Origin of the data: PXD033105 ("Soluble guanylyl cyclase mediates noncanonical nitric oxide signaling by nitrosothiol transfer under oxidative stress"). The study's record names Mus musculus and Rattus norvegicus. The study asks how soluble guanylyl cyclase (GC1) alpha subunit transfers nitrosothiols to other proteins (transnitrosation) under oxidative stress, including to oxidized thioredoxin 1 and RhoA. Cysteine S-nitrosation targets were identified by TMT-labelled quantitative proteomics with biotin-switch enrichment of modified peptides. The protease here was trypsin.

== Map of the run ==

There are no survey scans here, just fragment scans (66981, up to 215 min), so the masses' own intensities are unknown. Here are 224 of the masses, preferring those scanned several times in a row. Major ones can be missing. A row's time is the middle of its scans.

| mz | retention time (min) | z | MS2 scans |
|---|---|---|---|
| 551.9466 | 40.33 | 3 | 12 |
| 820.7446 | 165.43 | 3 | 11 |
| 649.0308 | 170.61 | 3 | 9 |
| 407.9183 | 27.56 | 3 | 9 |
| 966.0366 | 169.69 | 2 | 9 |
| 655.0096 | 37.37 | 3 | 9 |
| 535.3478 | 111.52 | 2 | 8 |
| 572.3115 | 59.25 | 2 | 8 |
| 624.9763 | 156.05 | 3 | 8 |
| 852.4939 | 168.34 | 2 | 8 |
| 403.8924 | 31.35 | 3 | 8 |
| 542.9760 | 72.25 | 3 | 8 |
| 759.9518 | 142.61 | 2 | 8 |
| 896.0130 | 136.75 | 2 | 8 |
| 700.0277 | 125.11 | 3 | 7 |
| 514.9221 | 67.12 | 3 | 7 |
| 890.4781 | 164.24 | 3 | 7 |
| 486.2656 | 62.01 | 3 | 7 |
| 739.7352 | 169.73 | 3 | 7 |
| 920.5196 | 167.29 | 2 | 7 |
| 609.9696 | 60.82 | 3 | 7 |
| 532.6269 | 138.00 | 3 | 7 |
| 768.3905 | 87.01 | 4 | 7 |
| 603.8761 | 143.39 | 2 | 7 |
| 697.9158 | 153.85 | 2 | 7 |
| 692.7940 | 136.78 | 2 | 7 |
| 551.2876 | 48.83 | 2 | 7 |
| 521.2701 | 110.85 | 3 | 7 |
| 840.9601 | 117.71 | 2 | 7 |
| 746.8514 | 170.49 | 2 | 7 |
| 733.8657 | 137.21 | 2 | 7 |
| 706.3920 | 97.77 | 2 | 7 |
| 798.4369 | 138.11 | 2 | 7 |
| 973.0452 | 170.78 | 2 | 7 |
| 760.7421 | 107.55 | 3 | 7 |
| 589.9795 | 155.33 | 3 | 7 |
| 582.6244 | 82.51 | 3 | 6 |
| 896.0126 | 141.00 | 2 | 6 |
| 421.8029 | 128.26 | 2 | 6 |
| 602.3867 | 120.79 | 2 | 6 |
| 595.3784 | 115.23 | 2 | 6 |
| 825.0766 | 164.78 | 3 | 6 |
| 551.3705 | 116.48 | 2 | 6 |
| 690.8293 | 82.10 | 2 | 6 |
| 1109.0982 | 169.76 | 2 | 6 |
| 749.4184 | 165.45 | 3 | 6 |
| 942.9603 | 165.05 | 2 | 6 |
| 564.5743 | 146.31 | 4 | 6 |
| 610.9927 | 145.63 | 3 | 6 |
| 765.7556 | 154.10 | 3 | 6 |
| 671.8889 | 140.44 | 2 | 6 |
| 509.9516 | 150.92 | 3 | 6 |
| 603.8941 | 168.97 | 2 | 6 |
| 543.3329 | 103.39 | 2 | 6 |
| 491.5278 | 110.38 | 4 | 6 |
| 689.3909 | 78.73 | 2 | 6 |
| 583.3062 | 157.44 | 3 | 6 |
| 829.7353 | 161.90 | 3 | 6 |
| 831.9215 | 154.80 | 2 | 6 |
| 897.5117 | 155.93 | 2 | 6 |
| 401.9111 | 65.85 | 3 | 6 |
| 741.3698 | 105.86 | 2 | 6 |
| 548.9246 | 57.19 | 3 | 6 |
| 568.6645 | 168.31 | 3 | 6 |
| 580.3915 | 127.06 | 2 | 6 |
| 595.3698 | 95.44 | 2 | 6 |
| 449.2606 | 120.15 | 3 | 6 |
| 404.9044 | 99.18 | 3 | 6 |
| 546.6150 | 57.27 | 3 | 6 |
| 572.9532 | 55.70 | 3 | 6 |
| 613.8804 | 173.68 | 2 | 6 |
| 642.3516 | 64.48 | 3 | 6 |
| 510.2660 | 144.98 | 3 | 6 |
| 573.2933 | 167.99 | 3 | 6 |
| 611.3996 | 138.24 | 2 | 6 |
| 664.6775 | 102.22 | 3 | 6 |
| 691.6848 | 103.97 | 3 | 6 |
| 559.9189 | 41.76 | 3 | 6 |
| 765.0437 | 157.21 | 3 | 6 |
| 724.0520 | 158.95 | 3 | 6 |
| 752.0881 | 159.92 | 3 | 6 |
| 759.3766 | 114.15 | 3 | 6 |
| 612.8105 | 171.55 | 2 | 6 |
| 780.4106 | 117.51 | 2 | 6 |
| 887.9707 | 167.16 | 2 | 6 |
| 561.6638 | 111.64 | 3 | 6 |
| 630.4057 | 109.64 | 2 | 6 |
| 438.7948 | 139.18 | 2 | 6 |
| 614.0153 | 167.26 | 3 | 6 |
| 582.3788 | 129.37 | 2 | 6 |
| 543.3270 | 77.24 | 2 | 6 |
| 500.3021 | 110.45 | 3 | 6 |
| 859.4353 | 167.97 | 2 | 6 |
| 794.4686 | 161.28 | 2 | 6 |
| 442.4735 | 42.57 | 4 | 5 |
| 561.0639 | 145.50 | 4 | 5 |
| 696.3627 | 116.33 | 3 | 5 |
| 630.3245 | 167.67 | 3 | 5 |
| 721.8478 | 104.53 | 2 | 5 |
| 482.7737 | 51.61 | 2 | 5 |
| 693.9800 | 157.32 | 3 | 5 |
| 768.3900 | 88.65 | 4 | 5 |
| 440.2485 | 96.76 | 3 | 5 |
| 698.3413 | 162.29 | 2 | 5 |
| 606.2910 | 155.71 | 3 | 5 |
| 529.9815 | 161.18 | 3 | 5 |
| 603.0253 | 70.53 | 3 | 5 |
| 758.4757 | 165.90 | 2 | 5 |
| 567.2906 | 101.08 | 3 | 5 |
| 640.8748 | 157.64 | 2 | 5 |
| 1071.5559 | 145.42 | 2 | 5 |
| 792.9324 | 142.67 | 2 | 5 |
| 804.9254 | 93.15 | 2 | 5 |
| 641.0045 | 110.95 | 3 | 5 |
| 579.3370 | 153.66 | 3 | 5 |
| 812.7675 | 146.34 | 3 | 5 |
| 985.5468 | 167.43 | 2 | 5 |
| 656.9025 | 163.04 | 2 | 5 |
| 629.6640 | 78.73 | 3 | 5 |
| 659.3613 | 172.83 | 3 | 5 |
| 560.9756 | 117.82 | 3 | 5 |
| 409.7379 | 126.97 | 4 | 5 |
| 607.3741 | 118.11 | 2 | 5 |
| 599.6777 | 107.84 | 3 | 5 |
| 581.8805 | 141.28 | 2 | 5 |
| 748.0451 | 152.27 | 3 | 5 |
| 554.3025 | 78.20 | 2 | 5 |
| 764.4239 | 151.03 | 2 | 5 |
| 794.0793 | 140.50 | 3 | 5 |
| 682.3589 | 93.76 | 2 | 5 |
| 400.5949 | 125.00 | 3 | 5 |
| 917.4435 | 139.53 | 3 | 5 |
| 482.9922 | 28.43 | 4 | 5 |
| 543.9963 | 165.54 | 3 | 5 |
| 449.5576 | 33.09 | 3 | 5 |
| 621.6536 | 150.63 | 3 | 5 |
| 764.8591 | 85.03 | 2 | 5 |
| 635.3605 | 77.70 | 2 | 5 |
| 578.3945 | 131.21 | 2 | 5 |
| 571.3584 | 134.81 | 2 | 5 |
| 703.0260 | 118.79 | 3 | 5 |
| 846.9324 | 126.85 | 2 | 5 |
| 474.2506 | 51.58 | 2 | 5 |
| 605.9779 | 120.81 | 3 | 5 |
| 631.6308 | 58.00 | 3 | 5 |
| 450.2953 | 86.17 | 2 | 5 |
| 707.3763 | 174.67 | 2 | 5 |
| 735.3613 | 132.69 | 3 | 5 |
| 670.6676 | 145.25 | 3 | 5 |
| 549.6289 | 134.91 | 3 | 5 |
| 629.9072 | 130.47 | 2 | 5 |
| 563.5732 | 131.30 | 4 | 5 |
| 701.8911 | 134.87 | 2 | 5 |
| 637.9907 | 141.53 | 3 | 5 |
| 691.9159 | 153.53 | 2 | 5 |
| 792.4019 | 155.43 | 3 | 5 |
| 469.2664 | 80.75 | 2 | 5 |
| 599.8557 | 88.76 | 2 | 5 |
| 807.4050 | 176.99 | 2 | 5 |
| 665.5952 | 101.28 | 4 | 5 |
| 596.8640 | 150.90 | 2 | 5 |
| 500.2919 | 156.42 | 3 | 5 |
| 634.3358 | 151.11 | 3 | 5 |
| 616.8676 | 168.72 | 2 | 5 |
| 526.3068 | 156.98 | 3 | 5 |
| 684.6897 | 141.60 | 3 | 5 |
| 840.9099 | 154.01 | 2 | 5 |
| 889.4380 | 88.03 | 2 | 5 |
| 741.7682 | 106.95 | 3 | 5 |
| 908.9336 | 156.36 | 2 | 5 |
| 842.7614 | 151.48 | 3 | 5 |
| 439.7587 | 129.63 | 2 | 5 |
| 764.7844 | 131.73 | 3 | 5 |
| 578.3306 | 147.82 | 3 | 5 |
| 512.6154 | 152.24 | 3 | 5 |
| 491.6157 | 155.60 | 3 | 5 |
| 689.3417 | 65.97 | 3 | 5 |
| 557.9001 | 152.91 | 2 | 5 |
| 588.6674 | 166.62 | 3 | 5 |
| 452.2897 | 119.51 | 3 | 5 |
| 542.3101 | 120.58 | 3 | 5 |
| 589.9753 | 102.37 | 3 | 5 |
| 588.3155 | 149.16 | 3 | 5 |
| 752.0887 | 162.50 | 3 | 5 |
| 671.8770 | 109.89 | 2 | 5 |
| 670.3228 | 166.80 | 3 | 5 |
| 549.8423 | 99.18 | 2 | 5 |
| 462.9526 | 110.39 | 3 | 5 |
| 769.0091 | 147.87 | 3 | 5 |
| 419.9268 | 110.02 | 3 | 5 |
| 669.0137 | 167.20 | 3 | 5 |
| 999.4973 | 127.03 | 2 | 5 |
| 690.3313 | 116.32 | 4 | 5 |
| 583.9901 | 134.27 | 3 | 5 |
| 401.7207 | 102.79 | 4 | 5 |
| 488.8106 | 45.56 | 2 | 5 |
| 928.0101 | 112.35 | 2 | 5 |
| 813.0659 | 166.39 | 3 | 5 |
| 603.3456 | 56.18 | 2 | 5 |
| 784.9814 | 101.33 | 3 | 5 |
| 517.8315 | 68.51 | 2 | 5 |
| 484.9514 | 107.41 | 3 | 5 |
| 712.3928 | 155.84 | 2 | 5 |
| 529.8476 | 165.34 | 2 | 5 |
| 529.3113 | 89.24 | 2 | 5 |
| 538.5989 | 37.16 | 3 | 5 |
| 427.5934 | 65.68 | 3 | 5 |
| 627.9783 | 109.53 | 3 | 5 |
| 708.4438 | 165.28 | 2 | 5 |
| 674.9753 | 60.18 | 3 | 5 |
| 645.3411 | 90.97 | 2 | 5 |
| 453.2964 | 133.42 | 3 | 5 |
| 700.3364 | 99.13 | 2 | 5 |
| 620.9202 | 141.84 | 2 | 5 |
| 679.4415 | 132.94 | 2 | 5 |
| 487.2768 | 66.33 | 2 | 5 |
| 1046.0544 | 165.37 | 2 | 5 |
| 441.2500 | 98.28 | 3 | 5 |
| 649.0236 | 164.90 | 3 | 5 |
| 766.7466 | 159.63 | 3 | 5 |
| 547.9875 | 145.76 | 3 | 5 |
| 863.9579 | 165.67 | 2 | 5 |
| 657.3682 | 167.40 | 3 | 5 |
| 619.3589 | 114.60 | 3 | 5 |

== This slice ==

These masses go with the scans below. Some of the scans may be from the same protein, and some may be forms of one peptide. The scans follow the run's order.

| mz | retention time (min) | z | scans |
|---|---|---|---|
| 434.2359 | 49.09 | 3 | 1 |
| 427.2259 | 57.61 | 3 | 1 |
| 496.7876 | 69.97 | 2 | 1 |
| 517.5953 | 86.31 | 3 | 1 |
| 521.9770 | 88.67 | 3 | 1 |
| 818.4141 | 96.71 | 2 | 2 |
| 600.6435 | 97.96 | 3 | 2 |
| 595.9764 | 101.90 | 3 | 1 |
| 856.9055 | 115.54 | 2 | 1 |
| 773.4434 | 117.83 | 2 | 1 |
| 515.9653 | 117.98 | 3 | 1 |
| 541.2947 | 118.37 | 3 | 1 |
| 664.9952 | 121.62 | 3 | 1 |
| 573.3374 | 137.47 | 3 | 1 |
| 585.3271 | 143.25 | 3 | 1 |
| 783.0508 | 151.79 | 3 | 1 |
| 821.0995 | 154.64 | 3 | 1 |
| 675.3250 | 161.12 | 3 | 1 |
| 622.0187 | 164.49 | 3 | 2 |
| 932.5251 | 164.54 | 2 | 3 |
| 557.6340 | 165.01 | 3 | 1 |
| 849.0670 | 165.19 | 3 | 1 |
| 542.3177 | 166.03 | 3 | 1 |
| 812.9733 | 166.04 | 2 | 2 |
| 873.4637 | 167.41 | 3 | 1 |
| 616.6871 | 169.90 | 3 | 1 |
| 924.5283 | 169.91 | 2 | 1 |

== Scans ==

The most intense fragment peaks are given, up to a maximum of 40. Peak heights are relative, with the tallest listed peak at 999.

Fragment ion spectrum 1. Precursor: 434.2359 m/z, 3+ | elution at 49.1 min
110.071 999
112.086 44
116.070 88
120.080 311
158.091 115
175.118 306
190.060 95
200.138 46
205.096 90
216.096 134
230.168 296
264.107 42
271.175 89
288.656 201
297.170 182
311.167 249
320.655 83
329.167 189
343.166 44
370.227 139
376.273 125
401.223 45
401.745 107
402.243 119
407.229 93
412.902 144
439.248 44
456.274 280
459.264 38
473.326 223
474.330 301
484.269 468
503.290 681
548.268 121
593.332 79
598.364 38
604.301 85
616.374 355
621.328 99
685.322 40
ID: (tmt)-M(ox)GNHLTNLR [secure, 99%]
Source protein: Ferritin light chain 1 (Ftl1, P02793, Rattus norvegicus) (or a close relative)
Peaks accounted for:
110.071 999 Imm-H
112.086 44 Imm-R-NH3
116.070 88 ?
120.080 311 ?
158.091 115 y1-NH3
175.118 306 y1
190.060 95 ?
200.138 46 ?
205.096 90 ?
216.096 134 internal-TN
230.168 296 cleaved tag
264.107 42 ?
271.175 89 y2-NH3
288.656 201 ?
297.170 182 ?
311.167 249 ?
320.655 83 ?
329.167 189 ?
343.166 44 b4^2
370.227 139 b2-CH4SO
376.273 125 ?
401.223 45 ?
401.745 107 ?
402.243 119 y3
407.229 93 ?
412.902 144 prec-CH4SO^3
439.248 44 ?
456.274 280 ?
459.264 38 ?
473.326 223 ?
474.330 301 ?
484.269 468 b3-CH4SO
503.290 681 y4
548.268 121 b3
593.332 79 ?
598.364 38 y5-H2O
604.301 85 ?
616.374 355 y5
621.328 99 b4-CH4SO
685.322 40 b4

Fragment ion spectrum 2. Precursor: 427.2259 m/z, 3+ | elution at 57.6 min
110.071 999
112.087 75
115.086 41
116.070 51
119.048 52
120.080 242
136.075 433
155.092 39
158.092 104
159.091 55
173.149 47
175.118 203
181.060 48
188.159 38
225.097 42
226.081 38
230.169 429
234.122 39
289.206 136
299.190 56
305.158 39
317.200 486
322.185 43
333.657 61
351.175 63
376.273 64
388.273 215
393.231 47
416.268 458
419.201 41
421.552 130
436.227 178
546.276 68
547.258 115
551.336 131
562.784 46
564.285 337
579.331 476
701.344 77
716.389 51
ID: (tmt)-SVYHQNFR [secure, 99%]
Source protein: N-sulfoglucosamine sulfohydrolase (Sgsh, A0A8I5ZZ84, Rattus norvegicus)
Peaks accounted for:
110.071 999 Imm-H
112.087 75 Imm-R-NH3
115.086 41 ?
116.070 51 ?
119.048 52 ?
120.080 242 Imm-F
136.075 433 Imm-Y
155.092 39 ?
158.092 104 y1-NH3
159.091 55 ?
173.149 47 ?
175.118 203 y1
181.060 48 ?
188.159 38 ?
225.097 42 ?
226.081 38 ?
230.169 429 cleaved tag
234.122 39 ?
289.206 136 a1
299.190 56 ?
305.158 39 y2-NH3
317.200 486 b1
322.185 43 y2
333.657 61 ?
351.175 63 y5^2
376.273 64 ?
388.273 215 a2
393.231 47 ?
416.268 458 b2
419.201 41 y3-NH3
421.552 130 prec-NH3^3
436.227 178 y3
546.276 68 y4-H2O
547.258 115 y4-NH3
551.336 131 a3
562.784 46 ?
564.285 337 y4
579.331 476 b3
701.344 77 y5
716.389 51 b4

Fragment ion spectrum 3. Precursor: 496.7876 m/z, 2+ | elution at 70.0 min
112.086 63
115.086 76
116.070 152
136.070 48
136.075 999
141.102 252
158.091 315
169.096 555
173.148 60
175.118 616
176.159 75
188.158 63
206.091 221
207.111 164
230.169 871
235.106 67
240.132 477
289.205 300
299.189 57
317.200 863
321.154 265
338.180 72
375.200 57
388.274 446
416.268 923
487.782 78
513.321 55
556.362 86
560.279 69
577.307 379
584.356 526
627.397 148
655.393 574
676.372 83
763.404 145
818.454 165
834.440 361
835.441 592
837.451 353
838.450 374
ID: (tmt)-SVPAAYR [secure, 99%]
Source protein: Cation-dependent mannose-6-phosphate receptor (M6pr, Q6AY20, Rattus norvegicus)
Peaks accounted for:
112.086 63 Imm-R-NH3
115.086 76 ?
116.070 152 ?
136.070 48 ?
136.075 999 Imm-Y
141.102 252 internal-PA-CO
158.091 315 y1-NH3
169.096 555 internal-PA
173.148 60 ?
175.118 616 y1
176.159 75 ?
188.158 63 ?
206.091 221 ?
207.111 164 internal-AY-CO
230.169 871 cleaved tag
235.106 67 internal-AY
240.132 477 internal-PAA
289.205 300 a1
299.189 57 ?
317.200 863 b1
321.154 265 y2-NH3
338.180 72 y2
375.200 57 ?
388.274 446 a2
416.268 923 b2
487.782 78 prec-H2O^2
513.321 55 b3
556.362 86 a4
560.279 69 y5-NH3
577.307 379 y5
584.356 526 b4
627.397 148 a5
655.393 574 b5
676.372 83 y6
763.404 145 ?
818.454 165 b6
834.440 361 ?
835.441 592 ?
837.451 353 ?
838.450 374 ?

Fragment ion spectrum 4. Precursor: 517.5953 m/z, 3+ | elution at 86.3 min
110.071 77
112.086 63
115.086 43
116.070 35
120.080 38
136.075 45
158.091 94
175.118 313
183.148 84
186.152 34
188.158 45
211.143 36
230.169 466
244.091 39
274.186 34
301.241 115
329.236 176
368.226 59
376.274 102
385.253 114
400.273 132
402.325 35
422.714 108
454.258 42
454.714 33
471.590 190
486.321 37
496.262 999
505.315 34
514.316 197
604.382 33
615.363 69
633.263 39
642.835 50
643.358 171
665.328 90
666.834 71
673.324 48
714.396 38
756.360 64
ID: (tmt)-VANEAM(ox)C(mmts)RPIR [secure, 99%]
Source protein: 5-oxoprolinase (Oplah, P97608, Rattus norvegicus)
Peaks accounted for:
110.071 77 ?
112.086 63 Imm-R-NH3
115.086 43 ?
116.070 35 ?
120.080 38 ?
136.075 45 ?
158.091 94 y1-NH3
175.118 313 y1
183.148 84 ?
186.152 34 ?
188.158 45 ?
211.143 36 ?
230.169 466 cleaved tag
244.091 39 ?
274.186 34 ?
301.241 115 a1
329.236 176 b1
368.226 59 y3-NH3
376.274 102 ?
385.253 114 y3
400.273 132 b2
402.325 35 ?
422.714 108 y7-CH4SO^2
454.258 42 ?
454.714 33 y7^2
471.590 190 ?
486.321 37 a3
496.262 999 prec-CH4SO^3
505.315 34 ?
514.316 197 b3
604.382 33 ?
615.363 69 a4
633.263 39 ?
642.835 50 ?
643.358 171 b4
665.328 90 ?
666.834 71 ?
673.324 48 y5-NH3
714.396 38 b5
756.360 64 ?

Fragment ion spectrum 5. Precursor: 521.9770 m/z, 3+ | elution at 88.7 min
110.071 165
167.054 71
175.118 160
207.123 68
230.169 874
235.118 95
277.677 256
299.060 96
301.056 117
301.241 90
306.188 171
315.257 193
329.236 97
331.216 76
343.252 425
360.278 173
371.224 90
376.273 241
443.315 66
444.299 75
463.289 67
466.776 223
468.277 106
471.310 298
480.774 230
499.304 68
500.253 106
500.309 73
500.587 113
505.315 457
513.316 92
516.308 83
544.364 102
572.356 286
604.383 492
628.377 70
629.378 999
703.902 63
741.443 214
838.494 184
ID: (tmt)-IQTGPPHVEK(tmt) [secure, 99%]
Source protein: 5-oxoprolinase (Oplah, P97608, Rattus norvegicus)
Peaks accounted for:
110.071 165 Imm-H
167.054 71 ?
175.118 160 ?
207.123 68 internal-PH-CO
230.169 874 cleaved tag
235.118 95 internal-PH
277.677 256 ?
299.060 96 ?
301.056 117 ?
301.241 90 ?
306.188 171 ?
315.257 193 a1
329.236 97 ?
331.216 76 ?
343.252 425 b1
360.278 173 ?
371.224 90 y4^2
376.273 241 y1
443.315 66 a2
444.299 75 ?
463.289 67 ?
466.776 223 ?
468.277 106 y6^2
471.310 298 b2
480.774 230 b7^2
499.304 68 ?
500.253 106 ?
500.309 73 ?
500.587 113 ?
505.315 457 y2
513.316 92 ?
516.308 83 ?
544.364 102 a3
572.356 286 b3
604.383 492 y3
628.377 70 ?
629.378 999 b4
703.902 63 ?
741.443 214 y4
838.494 184 y5

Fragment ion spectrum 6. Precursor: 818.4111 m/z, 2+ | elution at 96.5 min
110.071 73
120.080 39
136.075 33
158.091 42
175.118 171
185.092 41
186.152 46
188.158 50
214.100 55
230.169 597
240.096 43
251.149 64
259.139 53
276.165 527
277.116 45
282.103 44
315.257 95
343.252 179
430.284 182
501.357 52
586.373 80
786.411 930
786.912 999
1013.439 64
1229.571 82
ID: (tmt)-ISVGAEGPSM(ox)ADTR [probable, 90%]
Source protein: 5-oxoprolinase (Oplah, P97608, Rattus norvegicus)
Peaks accounted for:
110.071 73 ?
120.080 39 ?
136.075 33 ?
158.091 42 y1-NH3
175.118 171 y1
185.092 41 ?
186.152 46 ?
188.158 50 ?
214.100 55 ?
230.169 597 cleaved tag
240.096 43 ?
251.149 64 ?
259.139 53 y2-NH3
276.165 527 y2
277.116 45 ?
282.103 44 ?
315.257 95 a1
343.252 179 b1
430.284 182 b2
501.357 52 a3
586.373 80 b4
786.411 930 prec-CH4SO^2
786.912 999 prec-CH4SO^2 M+1
1013.439 64 ?
1229.571 82 y13-CH4SO

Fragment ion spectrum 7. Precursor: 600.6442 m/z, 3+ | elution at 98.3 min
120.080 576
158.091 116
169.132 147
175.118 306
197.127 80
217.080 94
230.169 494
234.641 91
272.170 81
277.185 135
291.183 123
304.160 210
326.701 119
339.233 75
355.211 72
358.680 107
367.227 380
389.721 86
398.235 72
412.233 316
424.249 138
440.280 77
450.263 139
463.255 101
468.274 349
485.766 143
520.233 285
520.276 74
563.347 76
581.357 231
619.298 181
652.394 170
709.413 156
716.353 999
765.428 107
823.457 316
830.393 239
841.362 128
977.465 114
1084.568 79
ID: (tmt)-HTLAGNFNPVSEER [secure, 99%]
Source protein: Cation-dependent mannose-6-phosphate receptor (M6pr, Q6AY20, Rattus norvegicus)
Peaks accounted for:
120.080 576 Imm-F
158.091 116 y1-NH3
169.132 147 internal-PV-CO
175.118 306 y1
197.127 80 internal-PV
217.080 94 internal-SE
230.169 494 cleaved tag
234.641 91 b2^2
272.170 81 ?
277.185 135 ?
291.183 123 b3^2
304.160 210 y2
326.701 119 b4^2
339.233 75 a1
355.211 72 b5^2
358.680 107 y6^2
367.227 380 b1
389.721 86 ?
398.235 72 ?
412.233 316 b6^2
424.249 138 ?
440.280 77 a2
450.263 139 b2-H2O
463.255 101 ?
468.274 349 b2
485.766 143 b7^2
520.233 285 y4
520.276 74 ?
563.347 76 b3-H2O
581.357 231 b3
619.298 181 y5
652.394 170 b4
709.413 156 b5
716.353 999 y6
765.428 107 ?
823.457 316 b6
830.393 239 y7
841.362 128 ?
977.465 114 y8
1084.568 79 b8

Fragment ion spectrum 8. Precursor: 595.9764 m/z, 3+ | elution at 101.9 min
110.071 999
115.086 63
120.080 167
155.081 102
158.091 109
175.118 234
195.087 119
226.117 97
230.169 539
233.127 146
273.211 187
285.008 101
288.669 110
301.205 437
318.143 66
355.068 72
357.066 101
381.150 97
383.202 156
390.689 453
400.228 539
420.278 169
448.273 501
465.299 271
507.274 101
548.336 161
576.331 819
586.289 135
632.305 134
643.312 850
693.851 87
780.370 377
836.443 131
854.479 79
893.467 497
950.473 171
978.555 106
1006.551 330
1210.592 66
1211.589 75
ID: (tmt)-AFQPYGLHGGEPGAR [secure, 99%]
Source protein: 5-oxoprolinase (Oplah, P97608, Rattus norvegicus)
Peaks accounted for:
110.071 999 Imm-H
115.086 63 ?
120.080 167 Imm-F
155.081 102 internal-PG
158.091 109 y1-NH3
175.118 234 y1
195.087 119 internal-HG
226.117 97 internal-QP
230.169 539 cleaved tag
233.127 146 ?
273.211 187 a1
285.008 101 ?
288.669 110 ?
301.205 437 b1
318.143 66 internal-PYG
355.068 72 ?
357.066 101 ?
381.150 97 internal-HGGE
383.202 156 y4-NH3
390.689 453 y8^2
400.228 539 y4
420.278 169 a2
448.273 501 b2
465.299 271 ?
507.274 101 ?
548.336 161 a3
576.331 819 b3
586.289 135 y6
632.305 134 ?
643.312 850 y7
693.851 87 b11^2
780.370 377 y8
836.443 131 b5
854.479 79 ?
893.467 497 b6
950.473 171 y10
978.555 106 a7
1006.551 330 b7
1210.592 66 y12
1211.589 75 y12 M+1

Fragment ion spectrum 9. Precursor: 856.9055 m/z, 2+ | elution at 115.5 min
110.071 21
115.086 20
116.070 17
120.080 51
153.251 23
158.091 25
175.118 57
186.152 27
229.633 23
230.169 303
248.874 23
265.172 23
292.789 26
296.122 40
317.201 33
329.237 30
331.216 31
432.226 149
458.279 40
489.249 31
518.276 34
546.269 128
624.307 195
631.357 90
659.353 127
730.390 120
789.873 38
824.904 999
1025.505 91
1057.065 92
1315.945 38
ID: (tmt)-SDGGLAPM(ox)DAFSGSR [secure, 99%]
Source protein: 5-oxoprolinase (Oplah, P97608, Rattus norvegicus)
Peaks accounted for:
110.071 21 ?
115.086 20 ?
116.070 17 ?
120.080 51 Imm-F
153.251 23 ?
158.091 25 y1-NH3
175.118 57 y1
186.152 27 ?
229.633 23 ?
230.169 303 cleaved tag
248.874 23 ?
265.172 23 ?
292.789 26 ?
296.122 40 ?
317.201 33 b1
329.237 30 ?
331.216 31 ?
432.226 149 b2
458.279 40 ?
489.249 31 b3
518.276 34 a4
546.269 128 b4
624.307 195 y6
631.357 90 a5
659.353 127 b5
730.390 120 b6
789.873 38 ?
824.904 999 prec-CH4SO^2
1025.505 91 b9-CH4SO
1057.065 92 ?
1315.945 38 ?

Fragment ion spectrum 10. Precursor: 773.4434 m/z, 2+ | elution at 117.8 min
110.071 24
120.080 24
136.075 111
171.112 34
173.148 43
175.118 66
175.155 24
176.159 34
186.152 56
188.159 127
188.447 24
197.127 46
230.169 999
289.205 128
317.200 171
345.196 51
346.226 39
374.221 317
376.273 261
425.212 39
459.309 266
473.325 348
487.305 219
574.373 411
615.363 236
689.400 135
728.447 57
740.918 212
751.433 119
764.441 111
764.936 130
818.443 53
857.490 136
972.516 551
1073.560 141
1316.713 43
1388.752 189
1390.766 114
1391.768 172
ID: (tmt)-SGLQLEDTPK(tmt) [secure, 99%]
Source protein: 5-oxoprolinase (Oplah, P97608, Rattus norvegicus)
Peaks accounted for:
110.071 24 ?
120.080 24 ?
136.075 111 ?
171.112 34 internal-GL
173.148 43 ?
175.118 66 ?
175.155 24 ?
176.159 34 ?
186.152 56 ?
188.159 127 ?
188.447 24 ?
197.127 46 ?
230.169 999 cleaved tag
289.205 128 a1
317.200 171 b1
345.196 51 ?
346.226 39 a2
374.221 317 b2
376.273 261 y1
425.212 39 ?
459.309 266 a3
473.325 348 y2
487.305 219 b3
574.373 411 y3
615.363 236 b4
689.400 135 y4
728.447 57 b5
740.918 212 ?
751.433 119 ?
764.441 111 prec-H2O^2
764.936 130 prec-NH3^2
818.443 53 y5
857.490 136 b6
972.516 551 b7
1073.560 141 b8
1316.713 43 ?
1388.752 189 ?
1390.766 114 ?
1391.768 172 ?

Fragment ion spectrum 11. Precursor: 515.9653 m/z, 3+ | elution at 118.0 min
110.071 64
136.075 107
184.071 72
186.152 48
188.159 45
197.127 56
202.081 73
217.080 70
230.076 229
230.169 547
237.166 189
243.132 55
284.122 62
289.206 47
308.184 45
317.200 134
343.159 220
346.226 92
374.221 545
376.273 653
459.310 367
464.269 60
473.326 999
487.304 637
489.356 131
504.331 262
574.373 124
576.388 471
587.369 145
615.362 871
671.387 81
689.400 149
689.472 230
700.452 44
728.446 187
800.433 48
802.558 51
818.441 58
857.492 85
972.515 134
Same neutral mass as scan 10, in a different charge state and at about the same time. Recurring here: that scan's b5, b6, b7, y1, y2, y3, y4 and y5.
ID: (tmt)-SGLQLEDTPK(tmt) [secure, 99%]
Source protein: 5-oxoprolinase (Oplah, P97608, Rattus norvegicus)
Peaks accounted for:
110.071 64 ?
136.075 107 ?
184.071 72 ?
186.152 48 ?
188.159 45 ?
197.127 56 ?
202.081 73 ?
217.080 70 internal-DT
230.076 229 ?
230.169 547 cleaved tag
237.166 189 y2^2
243.132 55 internal-LE
284.122 62 ?
289.206 47 a1
308.184 45 ?
317.200 134 b1
343.159 220 ?
346.226 92 a2
374.221 545 b2
376.273 653 y1
459.310 367 a3
464.269 60 ?
473.326 999 y2
487.304 637 b3
489.356 131 ?
504.331 262 ?
574.373 124 y3
576.388 471 ?
587.369 145 a4
615.362 871 b4
671.387 81 y4-H2O
689.400 149 y4
689.472 230 ?
700.452 44 a5
728.446 187 b5
800.433 48 y5-H2O
802.558 51 ?
818.441 58 y5
857.492 85 b6
972.515 134 b7

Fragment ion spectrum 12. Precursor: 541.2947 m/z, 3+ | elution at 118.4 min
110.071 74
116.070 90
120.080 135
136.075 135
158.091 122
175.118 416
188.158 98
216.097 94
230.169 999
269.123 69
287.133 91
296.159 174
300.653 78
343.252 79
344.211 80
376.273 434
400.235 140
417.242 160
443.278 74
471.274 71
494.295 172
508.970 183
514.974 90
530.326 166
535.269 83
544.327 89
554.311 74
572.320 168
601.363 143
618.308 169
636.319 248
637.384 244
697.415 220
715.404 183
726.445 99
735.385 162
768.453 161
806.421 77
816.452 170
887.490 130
ID: (tmt)-M(ox)GTTVATNALLER [secure, 99%]
Source protein: 5-oxoprolinase (Oplah, P97608, Rattus norvegicus)
Peaks accounted for:
110.071 74 ?
116.070 90 ?
120.080 135 ?
136.075 135 ?
158.091 122 y1-NH3
175.118 416 y1
188.158 98 ?
216.097 94 ?
230.169 999 cleaved tag
269.123 69 ?
287.133 91 y2-NH3
296.159 174 ?
300.653 78 ?
343.252 79 ?
344.211 80 ?
376.273 434 ?
400.235 140 ?
417.242 160 y3
443.278 74 ?
471.274 71 b3-CH4SO
494.295 172 ?
508.970 183 ?
514.974 90 ?
530.326 166 y4
535.269 83 b3
544.327 89 ?
554.311 74 ?
572.320 168 b4-CH4SO
601.363 143 y5
618.308 169 b4-H2O
636.319 248 b4
637.384 244 ?
697.415 220 ?
715.404 183 y6
726.445 99 ?
735.385 162 b5
768.453 161 ?
806.421 77 b6
816.452 170 y7
887.490 130 y8

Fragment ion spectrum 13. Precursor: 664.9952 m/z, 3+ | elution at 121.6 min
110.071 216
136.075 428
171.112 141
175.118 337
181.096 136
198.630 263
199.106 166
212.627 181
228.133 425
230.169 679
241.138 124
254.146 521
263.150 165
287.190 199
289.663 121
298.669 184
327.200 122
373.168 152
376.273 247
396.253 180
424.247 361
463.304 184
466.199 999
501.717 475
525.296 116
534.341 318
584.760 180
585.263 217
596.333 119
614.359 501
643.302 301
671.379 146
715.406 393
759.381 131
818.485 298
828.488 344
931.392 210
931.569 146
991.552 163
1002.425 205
ID: (tmt)-GHTAC(mmts)ADAYLTPTIQR [secure, 99%]
Source protein: 5-oxoprolinase (Oplah, P97608, Rattus norvegicus)
Peaks accounted for:
110.071 216 Imm-H
136.075 428 Imm-Y
171.112 141 internal-TP-CO
175.118 337 y1
181.096 136 internal-TP-H2O
198.630 263 ?
199.106 166 internal-TP
212.627 181 b2^2
228.133 425 ?
230.169 679 cleaved tag
241.138 124 ?
254.146 521 b3-H2O^2
263.150 165 b3^2
287.190 199 b1
289.663 121 b4-H2O^2
298.669 184 b4^2
327.200 122 ?
373.168 152 b5^2
376.273 247 ?
396.253 180 a2
424.247 361 b2
463.304 184 ?
466.199 999 b7^2
501.717 475 b8^2
525.296 116 b3
534.341 318 ?
584.760 180 ?
585.263 217 ?
596.333 119 b4
614.359 501 y5
643.302 301 ?
671.379 146 ?
715.406 393 y6
759.381 131 ?
818.485 298 ?
828.488 344 y7
931.392 210 b7
931.569 146 ?
991.552 163 y8
1002.425 205 b8

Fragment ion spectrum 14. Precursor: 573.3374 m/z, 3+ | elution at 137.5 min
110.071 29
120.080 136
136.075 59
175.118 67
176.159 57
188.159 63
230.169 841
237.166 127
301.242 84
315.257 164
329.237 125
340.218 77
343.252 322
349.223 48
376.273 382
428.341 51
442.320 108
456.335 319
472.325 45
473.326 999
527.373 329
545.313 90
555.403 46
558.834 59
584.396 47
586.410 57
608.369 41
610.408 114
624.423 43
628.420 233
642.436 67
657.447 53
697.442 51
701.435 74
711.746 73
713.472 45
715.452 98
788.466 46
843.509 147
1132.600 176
ID: (tmt)-LLATSQSSDLPK(tmt) [secure, 99%]
Source protein: Death domain-associated protein 6 (Daxx, Q8VIB2, Rattus norvegicus)
Peaks accounted for:
110.071 29 ?
120.080 136 ?
136.075 59 ?
175.118 67 ?
176.159 57 ?
188.159 63 ?
230.169 841 cleaved tag
237.166 127 y2^2
301.242 84 ?
315.257 164 a1
329.237 125 ?
340.218 77 ?
343.252 322 b1
349.223 48 ?
376.273 382 y1
428.341 51 a2
442.320 108 ?
456.335 319 b2
472.325 45 ?
473.326 999 y2
527.373 329 b3
545.313 90 ?
555.403 46 ?
558.834 59 ?
584.396 47 ?
586.410 57 y3
608.369 41 ?
610.408 114 b4-H2O
624.423 43 ?
628.420 233 b4
642.436 67 ?
657.447 53 ?
697.442 51 b5-H2O
701.435 74 y4
711.746 73 ?
713.472 45 ?
715.452 98 b5
788.466 46 y5
843.509 147 b6
1132.600 176 b9

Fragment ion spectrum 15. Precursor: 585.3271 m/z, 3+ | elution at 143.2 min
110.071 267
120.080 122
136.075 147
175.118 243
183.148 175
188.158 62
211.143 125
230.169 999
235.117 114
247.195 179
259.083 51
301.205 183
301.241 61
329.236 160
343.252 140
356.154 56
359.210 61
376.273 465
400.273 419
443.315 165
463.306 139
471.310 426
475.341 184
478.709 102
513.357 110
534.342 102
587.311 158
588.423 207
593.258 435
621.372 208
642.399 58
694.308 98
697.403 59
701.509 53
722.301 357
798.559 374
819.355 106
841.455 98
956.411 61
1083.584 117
ID: (tmt)-VC(mmts)DEPHPLLVK(tmt) [secure, 99%]
Source protein: Replication factor C subunit 2 (Rfc2, Q641W4, Rattus norvegicus)
Peaks accounted for:
110.071 267 Imm-H
120.080 122 ?
136.075 147 ?
175.118 243 ?
183.148 175 ?
188.158 62 ?
211.143 125 ?
230.169 999 cleaved tag
235.117 114 ?
247.195 179 ?
259.083 51 ?
301.205 183 ?
301.241 61 a1
329.236 160 b1
343.252 140 ?
356.154 56 ?
359.210 61 ?
376.273 465 y1
400.273 419 ?
443.315 165 ?
463.306 139 ?
471.310 426 ?
475.341 184 y2
478.709 102 b6^2
513.357 110 ?
534.342 102 ?
587.311 158 ?
588.423 207 y3
593.258 435 b3
621.372 208 ?
642.399 58 ?
694.308 98 a4
697.403 59 ?
701.509 53 y4
722.301 357 b4
798.559 374 y5
819.355 106 b5
841.455 98 ?
956.411 61 b6
1083.584 117 ?

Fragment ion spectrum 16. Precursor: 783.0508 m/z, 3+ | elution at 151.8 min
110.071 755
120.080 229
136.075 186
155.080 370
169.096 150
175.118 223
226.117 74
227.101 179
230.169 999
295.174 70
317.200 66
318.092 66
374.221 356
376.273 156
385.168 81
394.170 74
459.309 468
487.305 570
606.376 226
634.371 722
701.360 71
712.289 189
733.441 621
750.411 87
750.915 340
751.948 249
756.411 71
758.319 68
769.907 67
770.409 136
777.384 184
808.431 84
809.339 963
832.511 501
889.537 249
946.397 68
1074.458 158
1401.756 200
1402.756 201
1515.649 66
ID: (tmt)-SGLFVVGPESAGAHPGPAC(mmts)YR [secure, 99%]
Source protein: 5-oxoprolinase (Oplah, P97608, Rattus norvegicus)
Peaks accounted for:
110.071 755 Imm-H
120.080 229 Imm-F
136.075 186 Imm-Y
155.080 370 internal-GP
169.096 150 internal-PA
175.118 223 y1
226.117 74 internal-GPA
227.101 179 internal-PE
230.169 999 cleaved tag
295.174 70 ?
317.200 66 b1
318.092 66 internal-PAC(mmts)
374.221 356 b2
376.273 156 ?
385.168 81 internal-PESA
394.170 74 ?
459.309 468 a3
487.305 570 b3
606.376 226 a4
634.371 722 b4
701.360 71 ?
712.289 189 y6
733.441 621 b5
750.411 87 ?
750.915 340 ?
751.948 249 ?
756.411 71 ?
758.319 68 y15^2
769.907 67 b14^2
770.409 136 ?
777.384 184 prec-NH3^3
808.431 84 ?
809.339 963 y7
832.511 501 b6
889.537 249 b7
946.397 68 y8
1074.458 158 y10
1401.756 200 b13
1402.756 201 b13 M+1
1515.649 66 y15

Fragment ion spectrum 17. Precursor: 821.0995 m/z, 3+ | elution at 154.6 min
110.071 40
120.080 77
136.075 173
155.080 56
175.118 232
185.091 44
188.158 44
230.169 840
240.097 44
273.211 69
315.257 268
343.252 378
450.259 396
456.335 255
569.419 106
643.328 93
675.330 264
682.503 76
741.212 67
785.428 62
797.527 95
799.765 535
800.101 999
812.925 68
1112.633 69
ID: (tmt)-IIILDEADSM(ox)TDGAQQALRR [probable, 90%]
Source protein: Replication factor C subunit 2 (Rfc2, Q641W4, Rattus norvegicus)
Peaks accounted for:
110.071 40 ?
120.080 77 ?
136.075 173 ?
155.080 56 ?
175.118 232 y1
185.091 44 ?
188.158 44 ?
230.169 840 cleaved tag
240.097 44 ?
273.211 69 ?
315.257 268 a1
343.252 378 b1
450.259 396 y8^2
456.335 255 b2
569.419 106 b3
643.328 93 y12-CH4SO^2
675.330 264 y12^2
682.503 76 b4
741.212 67 ?
785.428 62 ?
797.527 95 b5
799.765 535 prec-CH4SO^3
800.101 999 prec-CH4SO^3 M+1
812.925 68 ?
1112.633 69 b8

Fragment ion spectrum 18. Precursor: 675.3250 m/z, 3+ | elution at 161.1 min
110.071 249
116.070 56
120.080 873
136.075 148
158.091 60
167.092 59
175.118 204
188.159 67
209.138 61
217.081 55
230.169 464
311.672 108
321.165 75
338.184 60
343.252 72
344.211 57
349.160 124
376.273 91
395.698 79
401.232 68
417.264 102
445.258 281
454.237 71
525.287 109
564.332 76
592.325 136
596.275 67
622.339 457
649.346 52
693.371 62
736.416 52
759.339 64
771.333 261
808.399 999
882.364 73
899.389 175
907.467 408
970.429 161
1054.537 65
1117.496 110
ID: (tmt)-GGTFTDVFAQC(mmts)PGGHVR [secure, 99%]
Source protein: 5-oxoprolinase (Oplah, P97608, Rattus norvegicus)
Peaks accounted for:
110.071 249 Imm-H
116.070 56 ?
120.080 873 Imm-F
136.075 148 ?
158.091 60 y1-NH3
167.092 59 ?
175.118 204 y1
188.159 67 ?
209.138 61 ?
217.081 55 internal-TD
230.169 464 cleaved tag
311.672 108 y6^2
321.165 75 ?
338.184 60 ?
343.252 72 ?
344.211 57 b2
349.160 124 internal-PGGH
376.273 91 ?
395.698 79 ?
401.232 68 ?
417.264 102 a3
445.258 281 b3
454.237 71 ?
525.287 109 y5
564.332 76 a4
592.325 136 b4
596.275 67 ?
622.339 457 y6
649.346 52 ?
693.371 62 b5
736.416 52 ?
759.339 64 ?
771.333 261 y7
808.399 999 b6
882.364 73 y8-NH3
899.389 175 y8
907.467 408 b7
970.429 161 y9
1054.537 65 b8
1117.496 110 y10

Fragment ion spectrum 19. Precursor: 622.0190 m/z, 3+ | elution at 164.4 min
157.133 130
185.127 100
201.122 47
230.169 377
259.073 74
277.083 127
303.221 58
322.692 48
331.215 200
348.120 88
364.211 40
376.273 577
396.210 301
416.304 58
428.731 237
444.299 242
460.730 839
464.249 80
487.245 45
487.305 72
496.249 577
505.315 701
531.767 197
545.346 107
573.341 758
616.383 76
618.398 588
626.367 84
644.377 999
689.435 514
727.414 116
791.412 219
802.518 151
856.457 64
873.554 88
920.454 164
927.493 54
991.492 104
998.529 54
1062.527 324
ID: (tmt)-TLEAM(ox)EAALALEK(tmt) [secure, 99%]
Source protein: Ferritin light chain 1 (Ftl1, P02793, Rattus norvegicus) (or a close relative)
Peaks accounted for:
157.133 130 internal-AL-CO
185.127 100 internal-AL
201.122 47 ?
230.169 377 cleaved tag
259.073 74 internal-M(ox)E-H2O
277.083 127 internal-M(ox)E
303.221 58 a1
322.692 48 ?
331.215 200 b1
348.120 88 internal-EAM(ox)
364.211 40 ?
376.273 577 y1
396.210 301 ?
416.304 58 a2
428.731 237 ?
444.299 242 b2
460.730 839 ?
464.249 80 ?
487.245 45 ?
487.305 72 y2-H2O
496.249 577 ?
505.315 701 y2
531.767 197 ?
545.346 107 a3
573.341 758 b3
616.383 76 a4
618.398 588 y3
626.367 84 b4-H2O
644.377 999 b4
689.435 514 y4
727.414 116 b5-CH4SO
791.412 219 b5
802.518 151 y5
856.457 64 b6-CH4SO
873.554 88 y6
920.454 164 b6
927.493 54 b7-CH4SO
991.492 104 b7
998.529 54 b8-CH4SO
1062.527 324 b8

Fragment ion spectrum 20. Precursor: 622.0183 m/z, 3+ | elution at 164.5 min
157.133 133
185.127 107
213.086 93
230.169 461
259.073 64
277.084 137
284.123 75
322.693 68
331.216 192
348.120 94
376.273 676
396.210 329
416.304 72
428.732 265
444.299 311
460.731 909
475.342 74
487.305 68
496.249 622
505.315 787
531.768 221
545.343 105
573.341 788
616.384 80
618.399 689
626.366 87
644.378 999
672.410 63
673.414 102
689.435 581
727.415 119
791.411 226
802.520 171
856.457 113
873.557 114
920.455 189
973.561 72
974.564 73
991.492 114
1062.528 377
Same precursor as scan 19 and at about the same time. Recurring here: scan 19's b7, b8, y1, y2, y3, y4, y5 and y6.
ID: (tmt)-TLEAM(ox)EAALALEK(tmt) [secure, 99%]
Source protein: Ferritin light chain 1 (Ftl1, P02793, Rattus norvegicus) (or a close relative)
Peaks accounted for:
157.133 133 internal-AL-CO
185.127 107 internal-AL
213.086 93 ?
230.169 461 cleaved tag
259.073 64 internal-M(ox)E-H2O
277.084 137 internal-M(ox)E
284.123 75 ?
322.693 68 ?
331.216 192 b1
348.120 94 internal-EAM(ox)
376.273 676 y1
396.210 329 ?
416.304 72 a2
428.732 265 ?
444.299 311 b2
460.731 909 ?
475.342 74 ?
487.305 68 y2-H2O
496.249 622 ?
505.315 787 y2
531.768 221 ?
545.343 105 a3
573.341 788 b3
616.384 80 a4
618.399 689 y3
626.366 87 b4-H2O
644.378 999 b4
672.410 63 y4-NH3
673.414 102 ?
689.435 581 y4
727.415 119 b5-CH4SO
791.411 226 b5
802.520 171 y5
856.457 113 b6-CH4SO
873.557 114 y6
920.455 189 b6
973.561 72 ?
974.564 73 ?
991.492 114 b7
1062.528 377 b8

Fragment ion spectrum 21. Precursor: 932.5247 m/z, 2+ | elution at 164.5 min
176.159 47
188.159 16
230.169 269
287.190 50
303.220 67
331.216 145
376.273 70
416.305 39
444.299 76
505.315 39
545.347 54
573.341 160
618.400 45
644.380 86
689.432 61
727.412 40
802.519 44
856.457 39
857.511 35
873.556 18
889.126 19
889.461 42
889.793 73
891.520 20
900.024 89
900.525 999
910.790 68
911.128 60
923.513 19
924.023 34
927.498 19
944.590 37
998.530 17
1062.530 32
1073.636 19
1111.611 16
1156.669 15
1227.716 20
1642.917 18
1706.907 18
Same neutral mass as scan 19, at another charge and at about the same time. The peaks in common include that scan's b4, b8, y1, y2, y3, y4, y5 and y6.
ID: (tmt)-TLEAM(ox)EAALALEK(tmt) [secure, 99%]
Source protein: Ferritin light chain 1 (Ftl1, P02793, Rattus norvegicus) (or a close relative)
Peaks accounted for:
176.159 47 ?
188.159 16 ?
230.169 269 cleaved tag
287.190 50 ?
303.220 67 a1
331.216 145 b1
376.273 70 y1
416.305 39 a2
444.299 76 b2
505.315 39 y2
545.347 54 a3
573.341 160 b3
618.400 45 y3
644.380 86 b4
689.432 61 y4
727.412 40 b5-CH4SO
802.519 44 y5
856.457 39 b6-CH4SO
857.511 35 ?
873.556 18 y6
889.126 19 ?
889.461 42 ?
889.793 73 ?
891.520 20 ?
900.024 89 ?
900.525 999 prec-CH4SO^2
910.790 68 ?
911.128 60 ?
923.513 19 prec-H2O^2
924.023 34 ?
927.498 19 b7-CH4SO
944.590 37 y7
998.530 17 b8-CH4SO
1062.530 32 b8
1073.636 19 y8
1111.611 16 b9-CH4SO
1156.669 15 y9-CH4SO
1227.716 20 ?
1642.917 18 ?
1706.907 18 ?

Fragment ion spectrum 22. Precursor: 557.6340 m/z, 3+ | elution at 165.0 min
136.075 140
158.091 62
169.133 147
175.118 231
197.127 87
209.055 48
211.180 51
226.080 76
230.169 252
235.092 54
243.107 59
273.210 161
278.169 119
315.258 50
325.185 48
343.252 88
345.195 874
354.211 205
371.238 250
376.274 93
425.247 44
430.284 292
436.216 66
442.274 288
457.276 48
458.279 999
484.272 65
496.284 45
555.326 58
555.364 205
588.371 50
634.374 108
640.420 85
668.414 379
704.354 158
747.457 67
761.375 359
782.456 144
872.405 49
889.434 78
ID: (tmt)-DIPLNQGC(mmts)LAPVR [secure, 99%]
Source protein: 5-oxoprolinase (Oplah, P97608, Rattus norvegicus)
Peaks accounted for:
136.075 140 ?
158.091 62 y1-NH3
169.133 147 internal-PV-CO
175.118 231 y1
197.127 87 internal-PV
209.055 48 ?
211.180 51 ?
226.080 76 ?
230.169 252 cleaved tag
235.092 54 ?
243.107 59 internal-NQ
273.210 161 ?
278.169 119 ?
315.258 50 ?
325.185 48 internal-PLN
343.252 88 ?
345.195 874 b1
354.211 205 y3-NH3
371.238 250 y3
376.274 93 ?
425.247 44 y4-NH3
430.284 292 a2
436.216 66 ?
442.274 288 y4
457.276 48 ?
458.279 999 b2
484.272 65 ?
496.284 45 ?
555.326 58 b3
555.364 205 y5
588.371 50 ?
634.374 108 ?
640.420 85 a4
668.414 379 b4
704.354 158 y6
747.457 67 ?
761.375 359 y7
782.456 144 b5
872.405 49 y8-NH3
889.434 78 y8

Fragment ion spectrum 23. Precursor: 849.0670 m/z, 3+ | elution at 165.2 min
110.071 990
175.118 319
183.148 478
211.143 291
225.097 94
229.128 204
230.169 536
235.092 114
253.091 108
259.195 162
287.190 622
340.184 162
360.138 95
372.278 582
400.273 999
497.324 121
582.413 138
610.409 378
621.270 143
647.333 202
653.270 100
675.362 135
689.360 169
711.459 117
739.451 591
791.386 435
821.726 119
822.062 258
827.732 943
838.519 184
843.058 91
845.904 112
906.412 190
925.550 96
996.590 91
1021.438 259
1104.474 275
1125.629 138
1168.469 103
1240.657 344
ID: (tmt)-GLPLEVSAEDHM(ox)DDGSPIC(mmts)LR [secure, 99%]
Source protein: 5-oxoprolinase (Oplah, P97608, Rattus norvegicus)
Peaks accounted for:
110.071 990 Imm-H
175.118 319 y1
183.148 478 internal-LP-CO
211.143 291 internal-LP
225.097 94 internal-DH-CO
229.128 204 ?
230.169 536 cleaved tag
235.092 114 ?
253.091 108 internal-DH
259.195 162 a1
287.190 622 b1
340.184 162 internal-PLE
360.138 95 internal-PIC(mmts)
372.278 582 a2
400.273 999 b2
497.324 121 b3
582.413 138 a4
610.409 378 b4
621.270 143 y11-CH4SO^2
647.333 202 y5
653.270 100 y11^2
675.362 135 ?
689.360 169 b11^2
711.459 117 a5
739.451 591 b5
791.386 435 y7
821.726 119 ?
822.062 258 ?
827.732 943 prec-CH4SO^3
838.519 184 b6
843.058 91 prec-H2O^3
845.904 112 ?
906.412 190 y8
925.550 96 b7
996.590 91 b8
1021.438 259 y9
1104.474 275 y10-CH4SO
1125.629 138 b9
1168.469 103 y10
1240.657 344 b10

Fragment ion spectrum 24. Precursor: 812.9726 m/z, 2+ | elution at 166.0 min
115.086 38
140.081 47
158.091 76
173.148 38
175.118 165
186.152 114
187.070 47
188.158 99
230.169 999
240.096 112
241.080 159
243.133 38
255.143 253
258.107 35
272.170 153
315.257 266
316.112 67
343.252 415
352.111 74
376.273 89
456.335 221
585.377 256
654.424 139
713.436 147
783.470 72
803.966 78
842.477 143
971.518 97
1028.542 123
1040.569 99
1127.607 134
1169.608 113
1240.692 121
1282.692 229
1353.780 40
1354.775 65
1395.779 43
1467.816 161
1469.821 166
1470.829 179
ID: (tmt)-ILEQEEGVLLPR [secure, 99%]
Source protein: 5-oxoprolinase (Oplah, P97608, Rattus norvegicus)
Peaks accounted for:
115.086 38 ?
140.081 47 ?
158.091 76 y1-NH3
173.148 38 ?
175.118 165 y1
186.152 114 ?
187.070 47 internal-EG
188.158 99 ?
230.169 999 cleaved tag
240.096 112 internal-EQ-H2O
241.080 159 ?
243.133 38 internal-LE
255.143 253 y2-NH3
258.107 35 internal-EQ
272.170 153 y2
315.257 266 a1
316.112 67 internal-EEG
343.252 415 b1
352.111 74 ?
376.273 89 ?
456.335 221 b2
585.377 256 b3
654.424 139 y6
713.436 147 b4
783.470 72 y7
803.966 78 prec-H2O^2
842.477 143 b5
971.518 97 b6
1028.542 123 b7
1040.569 99 y9
1127.607 134 b8
1169.608 113 y10
1240.692 121 b9
1282.692 229 y11
1353.780 40 b10
1354.775 65 b10 M+1
1395.779 43 ?
1467.816 161 ?
1469.821 166 ?
1470.829 179 ?

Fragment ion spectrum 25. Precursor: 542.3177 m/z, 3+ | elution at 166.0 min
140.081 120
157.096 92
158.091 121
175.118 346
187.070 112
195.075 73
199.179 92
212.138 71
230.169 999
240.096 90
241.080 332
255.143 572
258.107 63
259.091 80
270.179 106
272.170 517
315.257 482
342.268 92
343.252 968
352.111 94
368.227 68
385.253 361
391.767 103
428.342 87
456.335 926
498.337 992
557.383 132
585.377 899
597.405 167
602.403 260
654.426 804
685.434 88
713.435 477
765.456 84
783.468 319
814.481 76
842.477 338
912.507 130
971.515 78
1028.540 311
Same neutral mass as scan 24, at another charge and at about the same time. Recurring here: scan 24's b4, b5, b6, b7, y1, y2, y6 and y7.
ID: (tmt)-ILEQEEGVLLPR [secure, 99%]
Source protein: 5-oxoprolinase (Oplah, P97608, Rattus norvegicus)
Peaks accounted for:
140.081 120 ?
157.096 92 internal-GV
158.091 121 y1-NH3
175.118 346 y1
187.070 112 internal-EG
195.075 73 ?
199.179 92 ?
212.138 71 ?
230.169 999 cleaved tag
240.096 90 internal-EQ-H2O
241.080 332 internal-EE-H2O
255.143 572 y2-NH3
258.107 63 internal-EQ
259.091 80 internal-EE
270.179 106 internal-GVL
272.170 517 y2
315.257 482 a1
342.268 92 ?
343.252 968 b1
352.111 94 ?
368.227 68 y3-NH3
385.253 361 y3
391.767 103 ?
428.342 87 a2
456.335 926 b2
498.337 992 y4
557.383 132 a3
585.377 899 b3
597.405 167 y5
602.403 260 ?
654.426 804 y6
685.434 88 ?
713.435 477 b4
765.456 84 y7-H2O
783.468 319 y7
814.481 76 a5
842.477 338 b5
912.507 130 y8
971.515 78 b6
1028.540 311 b7

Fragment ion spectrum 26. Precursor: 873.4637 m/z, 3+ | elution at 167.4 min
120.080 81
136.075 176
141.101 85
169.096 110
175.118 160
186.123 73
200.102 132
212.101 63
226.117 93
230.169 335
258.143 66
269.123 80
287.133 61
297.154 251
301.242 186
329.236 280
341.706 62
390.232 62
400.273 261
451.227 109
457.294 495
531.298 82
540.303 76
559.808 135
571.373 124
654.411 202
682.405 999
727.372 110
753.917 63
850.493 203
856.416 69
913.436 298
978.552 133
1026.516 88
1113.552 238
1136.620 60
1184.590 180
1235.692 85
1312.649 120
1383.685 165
ID: (tmt)-VAGPQPAQTGVAQASLGEYLFER [secure, 99%]
Source protein: Ferritin light chain 1 (Ftl1, P02793, Rattus norvegicus) (or a close relative)
Peaks accounted for:
120.080 81 Imm-F
136.075 176 Imm-Y
141.101 85 internal-PA-CO
169.096 110 internal-PA
175.118 160 y1
186.123 73 ?
200.102 132 internal-AQ
212.101 63 ?
226.117 93 y3^2
230.169 335 cleaved tag
258.143 66 internal-TGV
269.123 80 ?
287.133 61 y2-NH3
297.154 251 internal-QPA
301.242 186 a1
329.236 280 b1
341.706 62 ?
390.232 62 ?
400.273 261 b2
451.227 109 y3
457.294 495 b3
531.298 82 ?
540.303 76 ?
559.808 135 ?
571.373 124 ?
654.411 202 a5
682.405 999 b5
727.372 110 y5
753.917 63 ?
850.493 203 b7
856.416 69 y6
913.436 298 y7
978.552 133 b8
1026.516 88 y8
1113.552 238 y9
1136.620 60 b10
1184.590 180 y10
1235.692 85 b11
1312.649 120 y11
1383.685 165 y12

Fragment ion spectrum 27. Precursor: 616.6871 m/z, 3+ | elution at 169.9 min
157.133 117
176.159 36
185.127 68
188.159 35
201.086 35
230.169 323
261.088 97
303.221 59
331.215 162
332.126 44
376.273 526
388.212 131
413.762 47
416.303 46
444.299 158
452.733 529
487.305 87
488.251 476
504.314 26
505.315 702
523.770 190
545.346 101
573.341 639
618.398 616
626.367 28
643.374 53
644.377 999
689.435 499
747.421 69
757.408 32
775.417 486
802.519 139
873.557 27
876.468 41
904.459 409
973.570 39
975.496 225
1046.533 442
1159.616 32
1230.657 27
Compared with scan 20, this peptide measures about 15.99 Da lighter. The peaks in common include that scan's b3, b4, y1, y2, y3, y4, y5 and y6. Moved by the same mass: scan 20's b5 to 775.42, b6 to 904.46, b7 to 975.50, b8 to 1046.53.
ID: (tmt)-TLEAMEAALALEK(tmt) [secure, 99%]
Source protein: Ferritin light chain 1 (Ftl1, P02793, Rattus norvegicus) (or a close relative)
Peaks accounted for:
157.133 117 internal-AL-CO
176.159 36 ?
185.127 68 internal-AL
188.159 35 ?
201.086 35 internal-EA
230.169 323 cleaved tag
261.088 97 internal-ME
303.221 59 a1
331.215 162 b1
332.126 44 internal-EAM
376.273 526 y1
388.212 131 ?
413.762 47 ?
416.303 46 a2
444.299 158 b2
452.733 529 ?
487.305 87 y2-H2O
488.251 476 ?
504.314 26 ?
505.315 702 y2
523.770 190 ?
545.346 101 a3
573.341 639 b3
618.398 616 y3
626.367 28 b4-H2O
643.374 53 ?
644.377 999 b4
689.435 499 y4
747.421 69 a5
757.408 32 b5-H2O
775.417 486 b5
802.519 139 y5
873.557 27 y6
876.468 41 a6
904.459 409 b6
973.570 39 ?
975.496 225 b7
1046.533 442 b8
1159.616 32 b9
1230.657 27 b10

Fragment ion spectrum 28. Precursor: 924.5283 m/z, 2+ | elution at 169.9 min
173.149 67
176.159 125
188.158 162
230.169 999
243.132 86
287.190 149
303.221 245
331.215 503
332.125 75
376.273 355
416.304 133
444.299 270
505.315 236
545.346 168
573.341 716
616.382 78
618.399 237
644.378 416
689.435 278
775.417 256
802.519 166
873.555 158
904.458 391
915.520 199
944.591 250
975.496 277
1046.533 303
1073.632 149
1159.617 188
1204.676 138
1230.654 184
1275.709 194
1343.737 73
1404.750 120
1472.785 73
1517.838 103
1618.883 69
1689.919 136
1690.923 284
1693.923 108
Same neutral mass as scan 27, in a different charge state and at about the same time. Recurring here: that scan's b9, b10, y1, y2, y3, y4, y5 and y6.
ID: (tmt)-TLEAMEAALALEK(tmt) [secure, 99%]
Source protein: Ferritin light chain 1 (Ftl1, P02793, Rattus norvegicus) (or a close relative)
Peaks accounted for:
173.149 67 ?
176.159 125 ?
188.158 162 ?
230.169 999 cleaved tag
243.132 86 internal-LE
287.190 149 ?
303.221 245 a1
331.215 503 b1
332.125 75 internal-EAM
376.273 355 y1
416.304 133 a2
444.299 270 b2
505.315 236 y2
545.346 168 a3
573.341 716 b3
616.382 78 a4
618.399 237 y3
644.378 416 b4
689.435 278 y4
775.417 256 b5
802.519 166 y5
873.555 158 y6
904.458 391 b6
915.520 199 prec-H2O^2
944.591 250 y7
975.496 277 b7
1046.533 303 b8
1073.632 149 y8
1159.617 188 b9
1204.676 138 y9
1230.654 184 b10
1275.709 194 y10
1343.737 73 b11
1404.750 120 y11
1472.785 73 b12
1517.838 103 y12
1618.883 69 ?
1689.919 136 ?
1690.923 284 ?
1693.923 108 ?

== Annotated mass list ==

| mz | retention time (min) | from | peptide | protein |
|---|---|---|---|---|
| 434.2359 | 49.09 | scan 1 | (tmt)-M(ox)GNHLTNLR | Ftl1 (or a close relative) |
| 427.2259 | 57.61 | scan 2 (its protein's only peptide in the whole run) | (tmt)-SVYHQNFR | Sgsh (rests on one peptide) |
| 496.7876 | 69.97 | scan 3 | (tmt)-SVPAAYR | M6pr |
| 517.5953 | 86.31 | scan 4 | (tmt)-VANEAM(ox)C(mmts)RPIR | Oplah |
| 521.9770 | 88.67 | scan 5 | (tmt)-IQTGPPHVEK(tmt) | Oplah |
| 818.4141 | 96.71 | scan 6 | (tmt)-ISVGAEGPSM(ox)ADTR | Oplah |
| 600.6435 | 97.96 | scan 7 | (tmt)-HTLAGNFNPVSEER | M6pr |
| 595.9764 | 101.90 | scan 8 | (tmt)-AFQPYGLHGGEPGAR | Oplah |
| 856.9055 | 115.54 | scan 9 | (tmt)-SDGGLAPM(ox)DAFSGSR | Oplah |
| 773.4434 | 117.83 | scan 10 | (tmt)-SGLQLEDTPK(tmt) | Oplah |
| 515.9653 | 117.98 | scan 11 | (tmt)-SGLQLEDTPK(tmt) | Oplah |
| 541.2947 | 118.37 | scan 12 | (tmt)-M(ox)GTTVATNALLER | Oplah |
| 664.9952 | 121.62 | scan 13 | (tmt)-GHTAC(mmts)ADAYLTPTIQR | Oplah |
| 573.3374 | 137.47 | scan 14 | (tmt)-LLATSQSSDLPK(tmt) | Daxx |
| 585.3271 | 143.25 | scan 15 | (tmt)-VC(mmts)DEPHPLLVK(tmt) | Rfc2 |
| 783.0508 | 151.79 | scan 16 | (tmt)-SGLFVVGPESAGAHPGPAC(mmts)YR | Oplah |
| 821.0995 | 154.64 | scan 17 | (tmt)-IIILDEADSM(ox)TDGAQQALRR | Rfc2 |
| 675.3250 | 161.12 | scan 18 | (tmt)-GGTFTDVFAQC(mmts)PGGHVR | Oplah |
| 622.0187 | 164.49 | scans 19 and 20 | (tmt)-TLEAM(ox)EAALALEK(tmt) | Ftl1 (or a close relative) |
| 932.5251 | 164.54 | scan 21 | (tmt)-TLEAM(ox)EAALALEK(tmt) | Ftl1 (or a close relative) |
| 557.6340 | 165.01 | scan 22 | (tmt)-DIPLNQGC(mmts)LAPVR | Oplah |
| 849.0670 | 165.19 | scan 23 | (tmt)-GLPLEVSAEDHM(ox)DDGSPIC(mmts)LR | Oplah |
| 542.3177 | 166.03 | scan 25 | (tmt)-ILEQEEGVLLPR | Oplah |
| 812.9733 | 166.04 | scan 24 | (tmt)-ILEQEEGVLLPR | Oplah |
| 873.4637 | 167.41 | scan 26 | (tmt)-VAGPQPAQTGVAQASLGEYLFER | Ftl1 (or a close relative) |
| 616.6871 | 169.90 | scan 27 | (tmt)-TLEAMEAALALEK(tmt) | Ftl1 (or a close relative) |
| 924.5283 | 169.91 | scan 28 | (tmt)-TLEAMEAALALEK(tmt) | Ftl1 (or a close relative) |

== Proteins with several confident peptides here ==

- Scans 1, 19, 20, 21, 26, 27 and 28: 3 peptides of Ferritin light chain 1 (Ftl1, P02793, Rattus norvegicus). These scans cover residues 93-105, 145-153 and 155-177 of its 183 residues. Each could also come from a close relative.
- Scans 3 and 7: 2 peptides of Cation-dependent mannose-6-phosphate receptor (M6pr, Q6AY20, Rattus norvegicus). These scans cover residues 149-162 and 251-257 of its 278 residues.
- Scans 4, 5, 6, 8, 9, 10, 11, 12, 13, 16, 18, 22, 23, 24 and 25: 13 peptides of 5-oxoprolinase (Oplah, P97608, Rattus norvegicus). These scans cover residues 15-31, 54-65, 79-91, 232-247, 270-284, 364-384, 460-470, 642-661, 719-732, 979-999, 1046-1058 and 1200-1214 of its 1288 residues.
- Scans 15 and 17: 2 peptides of Replication factor C subunit 2 (Rfc2, Q641W4, Rattus norvegicus). These scans cover residues 132-151 and 249-259 of its 349 residues.